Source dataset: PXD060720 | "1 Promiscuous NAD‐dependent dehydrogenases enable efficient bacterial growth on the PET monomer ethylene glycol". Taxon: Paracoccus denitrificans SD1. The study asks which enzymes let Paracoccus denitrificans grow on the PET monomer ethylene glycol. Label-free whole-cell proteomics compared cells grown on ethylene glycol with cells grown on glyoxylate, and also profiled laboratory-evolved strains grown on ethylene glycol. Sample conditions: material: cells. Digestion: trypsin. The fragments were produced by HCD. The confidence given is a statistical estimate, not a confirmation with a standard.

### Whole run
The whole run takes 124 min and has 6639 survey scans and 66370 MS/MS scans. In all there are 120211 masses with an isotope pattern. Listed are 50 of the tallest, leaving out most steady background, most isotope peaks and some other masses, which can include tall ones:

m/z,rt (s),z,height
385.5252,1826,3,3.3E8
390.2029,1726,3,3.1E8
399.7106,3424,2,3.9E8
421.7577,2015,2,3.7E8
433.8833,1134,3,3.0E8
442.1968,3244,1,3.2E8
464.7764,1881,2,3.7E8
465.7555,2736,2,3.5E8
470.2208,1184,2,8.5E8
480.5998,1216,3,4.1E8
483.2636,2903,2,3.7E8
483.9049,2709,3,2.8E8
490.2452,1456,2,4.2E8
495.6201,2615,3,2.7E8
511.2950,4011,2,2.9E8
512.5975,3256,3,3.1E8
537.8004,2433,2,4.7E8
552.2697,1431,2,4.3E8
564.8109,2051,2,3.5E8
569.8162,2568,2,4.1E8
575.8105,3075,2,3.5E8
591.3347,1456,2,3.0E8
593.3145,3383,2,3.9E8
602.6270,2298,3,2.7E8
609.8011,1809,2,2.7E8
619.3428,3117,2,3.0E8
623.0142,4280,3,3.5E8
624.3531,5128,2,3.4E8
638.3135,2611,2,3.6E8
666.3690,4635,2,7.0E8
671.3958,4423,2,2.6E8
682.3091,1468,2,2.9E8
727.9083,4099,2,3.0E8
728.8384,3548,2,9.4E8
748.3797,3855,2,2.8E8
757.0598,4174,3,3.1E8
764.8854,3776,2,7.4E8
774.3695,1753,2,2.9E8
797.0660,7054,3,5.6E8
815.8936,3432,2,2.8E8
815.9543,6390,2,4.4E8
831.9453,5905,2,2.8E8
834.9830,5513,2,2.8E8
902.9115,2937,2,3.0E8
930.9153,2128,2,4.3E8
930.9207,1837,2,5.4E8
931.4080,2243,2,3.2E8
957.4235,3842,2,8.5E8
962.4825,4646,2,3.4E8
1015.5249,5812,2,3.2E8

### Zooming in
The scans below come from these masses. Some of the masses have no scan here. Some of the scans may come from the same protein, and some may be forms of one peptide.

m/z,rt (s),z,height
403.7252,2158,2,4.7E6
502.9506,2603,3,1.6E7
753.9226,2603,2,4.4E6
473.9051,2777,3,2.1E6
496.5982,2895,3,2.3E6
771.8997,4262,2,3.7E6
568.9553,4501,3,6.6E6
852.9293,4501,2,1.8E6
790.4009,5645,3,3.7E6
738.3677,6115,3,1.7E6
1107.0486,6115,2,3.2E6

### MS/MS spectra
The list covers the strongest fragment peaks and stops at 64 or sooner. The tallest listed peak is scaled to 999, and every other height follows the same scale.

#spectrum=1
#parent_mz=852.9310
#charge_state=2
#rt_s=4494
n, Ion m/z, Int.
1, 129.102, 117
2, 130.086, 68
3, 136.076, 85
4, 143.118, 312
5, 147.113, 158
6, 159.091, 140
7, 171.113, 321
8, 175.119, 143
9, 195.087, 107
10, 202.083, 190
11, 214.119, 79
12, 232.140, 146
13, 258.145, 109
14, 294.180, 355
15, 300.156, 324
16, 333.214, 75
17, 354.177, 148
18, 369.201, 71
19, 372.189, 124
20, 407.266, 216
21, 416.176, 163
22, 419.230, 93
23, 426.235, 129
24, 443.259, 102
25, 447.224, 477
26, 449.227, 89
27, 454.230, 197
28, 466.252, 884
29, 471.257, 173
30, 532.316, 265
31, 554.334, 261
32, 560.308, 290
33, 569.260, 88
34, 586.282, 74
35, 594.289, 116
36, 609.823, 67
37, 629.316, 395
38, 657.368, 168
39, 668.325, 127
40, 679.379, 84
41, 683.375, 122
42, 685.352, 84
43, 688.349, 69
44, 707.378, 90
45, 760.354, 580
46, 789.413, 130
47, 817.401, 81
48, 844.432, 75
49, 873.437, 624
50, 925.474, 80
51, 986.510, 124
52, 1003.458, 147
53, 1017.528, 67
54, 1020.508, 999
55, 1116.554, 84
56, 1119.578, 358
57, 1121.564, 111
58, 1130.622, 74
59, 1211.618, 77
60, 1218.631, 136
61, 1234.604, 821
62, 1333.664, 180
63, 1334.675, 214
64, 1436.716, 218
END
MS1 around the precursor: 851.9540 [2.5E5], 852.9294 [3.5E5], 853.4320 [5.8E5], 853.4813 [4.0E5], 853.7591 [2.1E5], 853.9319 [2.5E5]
Proposed sequence: GLSNVDVFIMYPHGR (99%)
Ions assigned: 1020.508 = y8 | 466.252 = y4 | 1234.604 = y10 | 873.437 = y7 | 760.354 = y6 | 629.316 = y5 | 1119.578 = y9 | 171.113 = b2 | 143.118 = a2 | 1334.675 = y11 M+1 | 454.230 = b5-NH3 | 202.083 = int. SN | 1333.664 = y11 | 471.257 = b5 | 416.176 = int. SNVD | 354.177 = b4-H2O | 232.140 = y2 | 175.119 = y1 | 668.325 = b7-NH3 | 372.189 = b4 | 258.145 = b3 | 195.087 = int. HG | 443.259 = a5 | 449.227 = y4-NH3 | 569.260 = b6-NH3 | 136.076 = Imm-Y | 685.352 = b7 | 214.119 = int. NV | 586.282 = b6 | 369.201 = y3

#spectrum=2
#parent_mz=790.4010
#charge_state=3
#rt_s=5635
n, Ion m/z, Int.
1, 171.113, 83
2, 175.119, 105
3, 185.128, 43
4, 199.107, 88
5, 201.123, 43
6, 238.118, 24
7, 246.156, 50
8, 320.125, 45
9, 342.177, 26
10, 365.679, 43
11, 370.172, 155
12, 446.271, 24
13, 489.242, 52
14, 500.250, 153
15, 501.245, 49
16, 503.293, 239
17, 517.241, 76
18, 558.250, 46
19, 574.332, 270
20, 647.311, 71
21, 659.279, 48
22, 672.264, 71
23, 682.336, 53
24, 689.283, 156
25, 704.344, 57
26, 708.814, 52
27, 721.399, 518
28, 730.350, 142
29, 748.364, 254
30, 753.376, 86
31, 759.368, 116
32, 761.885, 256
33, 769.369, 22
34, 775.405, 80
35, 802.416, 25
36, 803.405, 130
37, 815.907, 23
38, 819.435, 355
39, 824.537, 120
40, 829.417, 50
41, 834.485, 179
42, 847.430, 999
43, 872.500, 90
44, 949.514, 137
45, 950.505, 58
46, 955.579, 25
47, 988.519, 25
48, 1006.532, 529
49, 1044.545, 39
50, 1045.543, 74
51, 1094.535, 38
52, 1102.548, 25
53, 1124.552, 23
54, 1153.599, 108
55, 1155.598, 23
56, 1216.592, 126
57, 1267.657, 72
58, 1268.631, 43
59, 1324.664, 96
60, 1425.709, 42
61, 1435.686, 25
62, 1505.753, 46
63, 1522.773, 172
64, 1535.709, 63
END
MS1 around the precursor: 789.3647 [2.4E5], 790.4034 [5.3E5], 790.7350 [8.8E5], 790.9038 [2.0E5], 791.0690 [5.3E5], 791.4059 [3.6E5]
Proposed sequence: REVDFTVPTGNFGDIFAGSIAR (99%)
Ions assigned: 847.430 = b7 | 1006.532 = y10 | 721.399 = y7 | 819.435 = a7 | 574.332 = y6 | 761.885 = y15²⁺ | 748.364 = b6 | 503.293 = y5 | 834.485 = y8 | 1522.773 = y15 | 370.172 = int. PTGN | 500.250 = b4 | 730.350 = b6-H2O | 949.514 = y9 | 1216.592 = b11 | 1153.599 = y11 | 175.119 = y1 | 1324.664 = y13 | 199.107 = int. PT | 753.376 = y15-NH3²⁺ | 171.113 = int. PT-CO | 517.241 = int. PTGNF | 1045.543 = b9 | 1267.657 = y12 | 647.311 = b5 | 1535.709 = b14 | 682.336 = b12²⁺ | 246.156 = y2 | 829.417 = b7-H2O | 1505.753 = y15-NH3 | 320.125 = int. FGD | 185.128 = int. IA | 201.123 = int. TV | 365.679 = b6-H2O²⁺ | 1425.709 = y14 | 988.519 = y10-H2O | 802.416 = y16-H2O²⁺ | 1102.548 = b10 | 446.271 = y4 | 815.907 = b15-H2O²⁺

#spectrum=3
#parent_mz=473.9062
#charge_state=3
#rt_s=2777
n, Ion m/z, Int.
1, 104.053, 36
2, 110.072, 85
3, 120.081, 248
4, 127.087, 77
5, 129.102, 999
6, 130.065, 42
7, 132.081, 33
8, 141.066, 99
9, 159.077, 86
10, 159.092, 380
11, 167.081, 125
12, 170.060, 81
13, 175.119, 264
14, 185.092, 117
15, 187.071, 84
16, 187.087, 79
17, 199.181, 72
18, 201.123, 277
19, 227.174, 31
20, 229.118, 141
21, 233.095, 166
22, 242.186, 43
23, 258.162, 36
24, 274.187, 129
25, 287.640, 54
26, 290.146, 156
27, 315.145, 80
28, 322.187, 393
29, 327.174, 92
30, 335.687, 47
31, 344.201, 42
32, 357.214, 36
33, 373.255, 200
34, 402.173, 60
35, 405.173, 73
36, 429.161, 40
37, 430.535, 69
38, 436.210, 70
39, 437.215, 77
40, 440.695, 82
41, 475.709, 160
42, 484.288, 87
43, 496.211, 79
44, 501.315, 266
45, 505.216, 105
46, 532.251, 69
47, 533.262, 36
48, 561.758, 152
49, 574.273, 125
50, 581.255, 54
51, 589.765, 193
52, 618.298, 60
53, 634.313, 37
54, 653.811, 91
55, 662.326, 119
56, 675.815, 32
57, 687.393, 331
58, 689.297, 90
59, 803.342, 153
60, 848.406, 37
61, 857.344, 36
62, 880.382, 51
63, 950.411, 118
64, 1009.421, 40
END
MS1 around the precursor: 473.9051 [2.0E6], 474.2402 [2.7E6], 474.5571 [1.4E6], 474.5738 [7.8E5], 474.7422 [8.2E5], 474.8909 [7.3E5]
Proposed sequence: LKDLFNDHDFR (99%)
Ions assigned: 322.187 = y2 | 175.119 = y1 | 120.081 = Imm-F | 589.765 = y9²⁺ | 475.709 = y7²⁺ | 803.342 = y6 | 574.273 = y4 | 950.411 = y7 | 653.811 = y10²⁺ | 689.297 = y5 | 110.072 = Imm-H | 437.215 = y3 | 436.210 = y10³⁺ | 532.251 = y8²⁺ | 402.173 = y6²⁺ | 287.640 = y4²⁺ | 581.255 = y9-NH3²⁺ | 242.186 = b2 | 357.214 = b3

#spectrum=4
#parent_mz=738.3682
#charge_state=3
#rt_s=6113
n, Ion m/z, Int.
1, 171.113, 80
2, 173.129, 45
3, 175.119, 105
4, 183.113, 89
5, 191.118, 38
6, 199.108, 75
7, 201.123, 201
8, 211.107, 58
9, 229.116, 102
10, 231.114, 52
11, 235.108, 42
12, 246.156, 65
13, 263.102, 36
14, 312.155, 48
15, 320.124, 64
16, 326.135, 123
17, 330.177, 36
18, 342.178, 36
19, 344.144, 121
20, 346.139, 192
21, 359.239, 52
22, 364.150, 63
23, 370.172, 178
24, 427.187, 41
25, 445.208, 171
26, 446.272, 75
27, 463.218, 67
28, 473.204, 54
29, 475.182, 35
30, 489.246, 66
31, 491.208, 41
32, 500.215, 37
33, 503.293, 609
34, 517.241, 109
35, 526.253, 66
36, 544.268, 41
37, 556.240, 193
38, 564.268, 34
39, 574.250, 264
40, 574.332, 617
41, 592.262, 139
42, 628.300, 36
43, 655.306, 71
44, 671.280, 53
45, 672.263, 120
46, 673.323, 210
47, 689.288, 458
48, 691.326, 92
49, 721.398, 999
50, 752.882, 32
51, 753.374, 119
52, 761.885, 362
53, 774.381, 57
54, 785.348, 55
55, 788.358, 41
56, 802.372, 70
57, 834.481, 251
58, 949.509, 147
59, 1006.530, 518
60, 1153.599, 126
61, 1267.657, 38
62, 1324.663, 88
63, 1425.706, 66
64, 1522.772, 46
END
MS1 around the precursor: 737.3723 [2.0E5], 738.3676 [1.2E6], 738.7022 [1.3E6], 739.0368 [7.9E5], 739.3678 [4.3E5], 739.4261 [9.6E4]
Relative to scan 2, this peptide measures about 156.10 Da lighter. Shared peaks include that scan's y8, y9, y10, y11, y13, y14, y15 and y15²⁺. Shifted by that mass: that scan's b4 to 344.144 (b3 here), b5 to 491.208 (b4 here), b6 to 592.262 (b5 here), b7 to 691.326 (b6 here).
Proposed sequence: EVDFTVPTGNFGDIFAGSIAR (99%)
Ions assigned: 721.398 = y7 | 574.332 = y6 | 503.293 = y5 | 1006.530 = y10 | 761.885 = y15²⁺ | 574.250 = b5-H2O | 834.481 = y8 | 673.323 = b6-H2O | 201.123 = a2 | 346.139 = int. DFT-H2O | 370.172 = int. PTGN | 949.509 = y9 | 592.262 = b5 | 1153.599 = y11 | 326.135 = b3-H2O | 344.144 = b3 | 753.374 = y15-NH3²⁺ | 517.241 = int. PTGNF | 175.119 = y1 | 229.116 = b2 | 691.326 = b6 | 1324.663 = y13 | 171.113 = int. PT-CO | 446.272 = y4 | 199.108 = int. PT | 463.218 = a4 | 1425.706 = y14 | 246.156 = y2 | 320.124 = int. FGD | 364.150 = int. DFT | 211.107 = b2-H2O | 473.204 = b4-H2O | 359.239 = y3 | 1522.772 = y15 | 235.108 = int. DF-CO | 491.208 = b4 | 263.102 = int. DF | 564.268 = a5 | 752.882 = y15-H2O²⁺

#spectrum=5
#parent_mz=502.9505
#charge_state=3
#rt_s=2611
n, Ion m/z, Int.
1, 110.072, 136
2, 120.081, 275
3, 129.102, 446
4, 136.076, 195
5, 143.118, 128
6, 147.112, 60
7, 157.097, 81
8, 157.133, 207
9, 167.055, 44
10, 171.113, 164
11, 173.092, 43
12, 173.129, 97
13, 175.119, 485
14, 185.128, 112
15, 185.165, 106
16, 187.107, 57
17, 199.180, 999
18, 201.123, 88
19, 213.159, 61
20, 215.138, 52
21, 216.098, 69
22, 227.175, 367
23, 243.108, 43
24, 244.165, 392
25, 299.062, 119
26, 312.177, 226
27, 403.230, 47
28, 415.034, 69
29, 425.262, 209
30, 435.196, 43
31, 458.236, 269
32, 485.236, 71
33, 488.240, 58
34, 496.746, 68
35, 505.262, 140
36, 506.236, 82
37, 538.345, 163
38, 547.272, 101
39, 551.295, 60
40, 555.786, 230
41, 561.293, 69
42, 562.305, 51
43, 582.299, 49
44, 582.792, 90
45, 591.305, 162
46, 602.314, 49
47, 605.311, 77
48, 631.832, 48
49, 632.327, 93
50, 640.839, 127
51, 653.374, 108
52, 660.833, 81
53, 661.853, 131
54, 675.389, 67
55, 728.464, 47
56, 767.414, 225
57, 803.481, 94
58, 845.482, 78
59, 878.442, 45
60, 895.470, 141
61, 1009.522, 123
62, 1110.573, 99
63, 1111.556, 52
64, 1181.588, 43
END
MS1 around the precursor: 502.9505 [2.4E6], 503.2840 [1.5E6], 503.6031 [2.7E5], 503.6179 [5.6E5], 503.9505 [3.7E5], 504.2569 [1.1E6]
Proposed sequence: LIVATNQNDILHR (99%)
Ions assigned: 199.180 = a2 | 175.119 = y1 | 227.175 = b2 | 555.786 = y9²⁺ | 312.177 = y2 | 767.414 = y6 | 425.262 = y3 | 171.113 = int. VA | 538.345 = y4 | 591.305 = y10²⁺ | 895.470 = y7 | 505.262 = y8²⁺ | 110.072 = Imm-H | 143.118 = int. VA-CO | 640.839 = y11²⁺ | 1009.522 = y8 | 653.374 = y5 | 185.165 = int. IV-CO | 547.272 = y9-NH3²⁺ | 1110.573 = y9 | 632.327 = y11-NH3²⁺ | 582.792 = y10-NH3²⁺ | 216.098 = int. TN | 496.746 = y8-NH3²⁺ | 213.159 = int. IV | 582.299 = y10-H2O²⁺ | 631.832 = y11-H2O²⁺ | 878.442 = y7-NH3 | 173.092 = int. AT | 243.108 = int. NQ

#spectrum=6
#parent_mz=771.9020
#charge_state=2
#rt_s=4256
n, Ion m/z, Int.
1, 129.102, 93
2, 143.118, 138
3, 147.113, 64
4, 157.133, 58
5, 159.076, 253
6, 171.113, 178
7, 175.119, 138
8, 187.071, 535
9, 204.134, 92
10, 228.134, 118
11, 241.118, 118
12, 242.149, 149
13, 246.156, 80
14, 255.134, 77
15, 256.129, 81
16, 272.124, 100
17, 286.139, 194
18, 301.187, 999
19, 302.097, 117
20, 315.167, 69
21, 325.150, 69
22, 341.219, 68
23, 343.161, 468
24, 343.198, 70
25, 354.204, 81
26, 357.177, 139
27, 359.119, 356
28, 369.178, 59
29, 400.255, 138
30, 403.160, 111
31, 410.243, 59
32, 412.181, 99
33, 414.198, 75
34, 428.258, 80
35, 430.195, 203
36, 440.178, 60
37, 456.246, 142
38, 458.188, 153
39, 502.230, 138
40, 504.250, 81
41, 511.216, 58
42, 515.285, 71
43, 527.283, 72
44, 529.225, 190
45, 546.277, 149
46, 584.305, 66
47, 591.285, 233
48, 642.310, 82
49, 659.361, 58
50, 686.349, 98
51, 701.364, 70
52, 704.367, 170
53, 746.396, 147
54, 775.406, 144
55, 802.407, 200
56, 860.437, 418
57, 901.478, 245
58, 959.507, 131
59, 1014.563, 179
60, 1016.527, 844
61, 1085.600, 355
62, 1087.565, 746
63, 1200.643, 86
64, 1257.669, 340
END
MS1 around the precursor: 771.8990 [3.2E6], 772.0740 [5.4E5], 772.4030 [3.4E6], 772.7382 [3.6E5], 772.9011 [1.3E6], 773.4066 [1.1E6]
Proposed sequence: DAVGLAGVNSINWAR (99%)
Ions assigned: 1016.527 = y9 | 1087.565 = y10 | 187.071 = b2 | 343.161 = b4 | 860.437 = y7 | 1257.669 = y12 | 159.076 = a2 | 286.139 = b3 | 171.113 = int. AV | 546.277 = y4 | 242.149 = int. GLA | 746.396 = y6 | 456.246 = b5 | 143.118 = int. AV-CO | 175.119 = y1 | 959.507 = y8 | 228.134 = int. IN | 1200.643 = y11 | 246.156 = y2 | 527.283 = b6 | 315.167 = a4 | 325.150 = b4-H2O | 341.219 = int. AVGL | 584.305 = b7 | 659.361 = y5
Probably co-isolated: DADGVAIVTWDVPGK [z=2] - 147.113 = y1 | 204.134 = y2 | 301.187 = y3 | 302.097 = b3 | 359.119 = b4 | 400.255 = y4 | 458.188 = b5 | 515.285 = y5 | 529.225 = b6 | 642.310 = b7 | 701.364 = y6 | 802.407 = y7 | 901.478 = y8 | 1014.563 = y9 | 1085.600 = y10

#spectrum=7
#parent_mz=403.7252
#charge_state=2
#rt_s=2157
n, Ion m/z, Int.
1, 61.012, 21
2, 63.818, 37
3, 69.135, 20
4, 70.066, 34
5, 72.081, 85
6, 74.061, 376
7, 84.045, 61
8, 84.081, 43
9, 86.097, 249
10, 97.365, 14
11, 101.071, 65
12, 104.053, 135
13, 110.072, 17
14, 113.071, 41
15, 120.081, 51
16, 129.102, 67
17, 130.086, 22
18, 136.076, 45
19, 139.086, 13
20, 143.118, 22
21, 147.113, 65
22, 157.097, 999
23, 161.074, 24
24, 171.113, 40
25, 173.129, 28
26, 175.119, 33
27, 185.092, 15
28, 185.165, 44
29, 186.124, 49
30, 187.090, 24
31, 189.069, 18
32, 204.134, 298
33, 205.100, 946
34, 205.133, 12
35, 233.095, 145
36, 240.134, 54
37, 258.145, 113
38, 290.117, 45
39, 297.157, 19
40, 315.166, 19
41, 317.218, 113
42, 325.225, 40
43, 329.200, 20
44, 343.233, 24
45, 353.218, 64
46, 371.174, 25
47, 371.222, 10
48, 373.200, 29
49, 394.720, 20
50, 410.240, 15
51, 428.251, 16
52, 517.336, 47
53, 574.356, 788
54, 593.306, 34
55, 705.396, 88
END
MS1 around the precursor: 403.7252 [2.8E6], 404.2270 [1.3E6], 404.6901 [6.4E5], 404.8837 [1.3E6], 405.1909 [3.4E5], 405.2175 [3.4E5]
Proposed sequence: TMGLSIGK (99%)
Ions assigned: 205.100 = a2 | 574.356 = y6 | 74.061 = a1 | 204.134 = y2 | 86.097 = Imm-L/I | 233.095 = b2 | 104.053 = Imm-M | 317.218 = y3 | 258.145 = int. GLS | 705.396 = y7 | 129.102 = y1-H2O | 147.113 = y1 | 240.134 = int. GLS-H2O | 186.124 = y2-H2O | 517.336 = y5 | 290.117 = b3 | 84.081 = Imm-K-NH3 | 171.113 = int. GL | 161.074 = int. MG-CO | 143.118 = int. GL-CO | 130.086 = y1-NH3 | 394.720 = precursor-H2O²⁺ | 189.069 = int. MG

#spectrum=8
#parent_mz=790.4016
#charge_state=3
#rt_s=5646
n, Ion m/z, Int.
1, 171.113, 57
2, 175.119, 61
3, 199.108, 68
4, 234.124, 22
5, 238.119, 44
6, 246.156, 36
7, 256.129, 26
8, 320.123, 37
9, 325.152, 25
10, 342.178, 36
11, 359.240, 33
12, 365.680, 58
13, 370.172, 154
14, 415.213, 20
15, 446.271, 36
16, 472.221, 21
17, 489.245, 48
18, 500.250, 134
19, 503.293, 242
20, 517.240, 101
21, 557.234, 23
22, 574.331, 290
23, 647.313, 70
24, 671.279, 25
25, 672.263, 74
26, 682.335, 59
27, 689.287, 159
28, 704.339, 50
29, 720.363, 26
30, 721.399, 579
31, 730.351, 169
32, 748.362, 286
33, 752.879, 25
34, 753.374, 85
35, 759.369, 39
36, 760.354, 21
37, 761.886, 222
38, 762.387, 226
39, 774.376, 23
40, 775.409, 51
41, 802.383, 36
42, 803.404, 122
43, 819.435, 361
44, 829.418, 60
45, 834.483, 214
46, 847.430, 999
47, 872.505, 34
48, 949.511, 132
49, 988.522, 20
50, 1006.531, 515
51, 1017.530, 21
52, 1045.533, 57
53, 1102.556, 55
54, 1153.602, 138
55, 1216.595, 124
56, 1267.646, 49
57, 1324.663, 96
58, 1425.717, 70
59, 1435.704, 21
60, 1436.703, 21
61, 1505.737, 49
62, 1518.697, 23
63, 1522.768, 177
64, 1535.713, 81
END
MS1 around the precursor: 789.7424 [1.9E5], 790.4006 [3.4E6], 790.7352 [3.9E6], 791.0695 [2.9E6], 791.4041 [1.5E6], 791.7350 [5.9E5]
The same precursor as scan 2 and at about the same time. The peaks in common include that scan's y9, y10, y11, y12, y13, y14, y15 and y15²⁺.
Proposed sequence: REVDFTVPTGNFGDIFAGSIAR (99%)
Ions assigned: 847.430 = b7 | 721.399 = y7 | 1006.531 = y10 | 819.435 = a7 | 574.331 = y6 | 748.362 = b6 | 503.293 = y5 | 762.387 = y15²⁺ M+1 | 761.886 = y15²⁺ | 834.483 = y8 | 1522.768 = y15 | 730.351 = b6-H2O | 370.172 = int. PTGN | 1153.602 = y11 | 500.250 = b4 | 949.511 = y9 | 1216.595 = b11 | 517.240 = int. PTGNF | 1324.663 = y13 | 753.374 = y15-NH3²⁺ | 1535.713 = b14 | 1425.717 = y14 | 647.313 = b5 | 199.108 = int. PT | 175.119 = y1 | 829.418 = b7-H2O | 682.335 = b12²⁺ | 365.680 = b6-H2O²⁺ | 1045.533 = b9 | 171.113 = int. PT-CO | 1102.556 = b10 | 1505.737 = y15-NH3 | 1267.646 = y12 | 238.119 = int. PTG-H2O | 320.123 = int. FGD | 246.156 = y2 | 446.271 = y4 | 359.240 = y3 | 256.129 = int. PTG | 720.363 = a6 | 752.879 = y15-H2O²⁺ | 1518.697 = b14-NH3 | 1017.530 = a9 | 415.213 = b7-H2O²⁺ | 988.522 = y10-H2O

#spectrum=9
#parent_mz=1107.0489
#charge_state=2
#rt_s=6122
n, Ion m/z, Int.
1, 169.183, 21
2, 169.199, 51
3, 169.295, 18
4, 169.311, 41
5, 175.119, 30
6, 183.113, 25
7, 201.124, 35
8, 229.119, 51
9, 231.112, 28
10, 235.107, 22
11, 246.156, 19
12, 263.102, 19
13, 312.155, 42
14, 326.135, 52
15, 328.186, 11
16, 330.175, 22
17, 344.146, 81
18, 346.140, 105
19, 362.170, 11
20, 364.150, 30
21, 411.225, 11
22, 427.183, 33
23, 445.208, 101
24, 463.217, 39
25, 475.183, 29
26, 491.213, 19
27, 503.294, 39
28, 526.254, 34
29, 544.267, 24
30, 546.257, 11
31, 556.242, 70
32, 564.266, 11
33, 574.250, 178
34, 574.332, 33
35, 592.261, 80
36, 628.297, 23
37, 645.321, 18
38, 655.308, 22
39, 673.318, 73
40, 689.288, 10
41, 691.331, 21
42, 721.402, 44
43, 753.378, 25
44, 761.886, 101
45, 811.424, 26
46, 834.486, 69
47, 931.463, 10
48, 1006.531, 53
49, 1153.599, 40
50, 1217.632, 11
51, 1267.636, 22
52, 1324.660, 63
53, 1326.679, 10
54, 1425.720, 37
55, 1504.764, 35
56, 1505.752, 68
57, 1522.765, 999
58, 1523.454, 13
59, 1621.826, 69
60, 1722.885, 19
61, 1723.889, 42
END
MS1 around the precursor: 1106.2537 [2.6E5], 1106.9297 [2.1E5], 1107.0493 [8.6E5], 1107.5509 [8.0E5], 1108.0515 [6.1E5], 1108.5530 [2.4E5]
The same neutral mass as scan 4, at another charge and at about the same time. The peaks in common include that scan's y7, y8, y10, y11, y13, y14, y15 and y15²⁺.
Proposed sequence: EVDFTVPTGNFGDIFAGSIAR (99%)
Ions assigned: 1522.765 = y15 | 574.250 = b5-H2O | 346.140 = int. DFT-H2O | 761.886 = y15²⁺ | 344.146 = b3 | 592.261 = b5 | 673.318 = b6-H2O | 834.486 = y8 | 1621.826 = y16 | 1505.752 = y15-NH3 | 1324.660 = y13 | 1006.531 = y10 | 326.135 = b3-H2O | 229.119 = b2 | 721.402 = y7 | 1153.599 = y11 | 463.217 = a4 | 503.294 = y5 | 1425.720 = y14 | 1504.764 = y15-H2O | 201.124 = a2 | 574.332 = y6 | 364.150 = int. DFT | 175.119 = y1 | 811.424 = y16²⁺ | 753.378 = y15-NH3²⁺ | 235.107 = int. DF-CO | 1267.636 = y12 | 691.331 = b6 | 263.102 = int. DF | 246.156 = y2 | 1722.885 = y17 | 491.213 = b4 | 564.266 = a5 | 362.170 = int. VDF

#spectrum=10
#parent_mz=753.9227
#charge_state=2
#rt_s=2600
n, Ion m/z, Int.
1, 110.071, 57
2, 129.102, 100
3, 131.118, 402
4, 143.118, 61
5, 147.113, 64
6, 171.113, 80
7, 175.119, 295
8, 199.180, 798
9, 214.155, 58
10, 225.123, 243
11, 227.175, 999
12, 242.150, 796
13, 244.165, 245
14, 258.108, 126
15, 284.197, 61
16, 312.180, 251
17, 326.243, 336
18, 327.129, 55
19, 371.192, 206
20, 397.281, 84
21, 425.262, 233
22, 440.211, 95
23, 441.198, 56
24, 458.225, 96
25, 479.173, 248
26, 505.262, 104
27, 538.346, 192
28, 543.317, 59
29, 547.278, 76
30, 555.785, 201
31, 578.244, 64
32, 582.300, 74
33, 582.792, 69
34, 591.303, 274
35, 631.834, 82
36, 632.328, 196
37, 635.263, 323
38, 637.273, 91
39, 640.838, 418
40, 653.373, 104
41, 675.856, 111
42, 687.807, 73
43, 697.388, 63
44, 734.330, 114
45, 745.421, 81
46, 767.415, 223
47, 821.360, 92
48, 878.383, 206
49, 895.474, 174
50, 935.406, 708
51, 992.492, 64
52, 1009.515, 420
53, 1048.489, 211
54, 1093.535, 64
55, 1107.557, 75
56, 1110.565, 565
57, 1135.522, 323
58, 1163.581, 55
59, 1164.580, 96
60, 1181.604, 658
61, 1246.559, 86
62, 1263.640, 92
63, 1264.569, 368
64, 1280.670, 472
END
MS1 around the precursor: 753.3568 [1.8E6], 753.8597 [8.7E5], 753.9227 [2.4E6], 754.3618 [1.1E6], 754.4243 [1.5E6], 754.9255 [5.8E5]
Same neutral mass as scan 5, in a different charge state and at about the same time. Shared peaks include scan 5's y6, y7, y8, y8²⁺, y9, y9²⁺, y10²⁺ and y11²⁺.
Proposed sequence: LIVATNQNDILHR (99%)
Ions assigned: 227.175 = b2 | 199.180 = a2 | 1181.604 = y10 | 1110.565 = y9 | 1280.670 = y11 | 1009.515 = y8 | 640.838 = y11²⁺ | 326.243 = b3 | 175.119 = y1 | 591.303 = y10²⁺ | 312.180 = y2 | 425.262 = y3 | 767.415 = y6 | 555.785 = y9²⁺ | 632.328 = y11-NH3²⁺ | 538.346 = y4 | 895.474 = y7 | 653.373 = y5 | 505.262 = y8²⁺ | 1164.580 = y10-NH3 | 1263.640 = y11-NH3 | 397.281 = b4 | 631.834 = y11-H2O²⁺ | 171.113 = int. VA | 547.278 = y9-NH3²⁺ | 582.300 = y10-H2O²⁺ | 582.792 = y10-NH3²⁺ | 1093.535 = y9-NH3 | 992.492 = y8-NH3 | 284.197 = int. IVA | 143.118 = int. VA-CO | 110.071 = Imm-H | 1163.581 = y10-H2O

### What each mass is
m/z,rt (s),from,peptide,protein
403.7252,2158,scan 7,TMGLSIGK,Threonine synthase (A1BA35)
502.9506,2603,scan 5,LIVATNQNDILHR,Threonine synthase (A1BA35)
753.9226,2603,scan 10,LIVATNQNDILHR,Threonine synthase (A1BA35)
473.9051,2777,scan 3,LKDLFNDHDFR,Threonine synthase (A1BA35)
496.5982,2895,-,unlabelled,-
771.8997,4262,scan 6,DAVGLAGVNSINWAR,Threonine synthase (A1BA35)
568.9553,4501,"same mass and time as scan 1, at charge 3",GLSNVDVFIMYPHGR,Threonine synthase (A1BA35)
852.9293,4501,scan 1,GLSNVDVFIMYPHGR,Threonine synthase (A1BA35)
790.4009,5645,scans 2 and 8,REVDFTVPTGNFGDIFAGSIAR,Threonine synthase (A1BA35)
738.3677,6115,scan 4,EVDFTVPTGNFGDIFAGSIAR,Threonine synthase (A1BA35)
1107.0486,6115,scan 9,EVDFTVPTGNFGDIFAGSIAR,Threonine synthase (A1BA35)

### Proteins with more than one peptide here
- Scans 1, 2, 3, 4, 5, 6, 7, 8, 9 and 10: 7 peptides of Threonine synthase (Pden_4315, A1BA35). These scans cover residues 154-168, 201-226 and 246-288 of its 462 residues.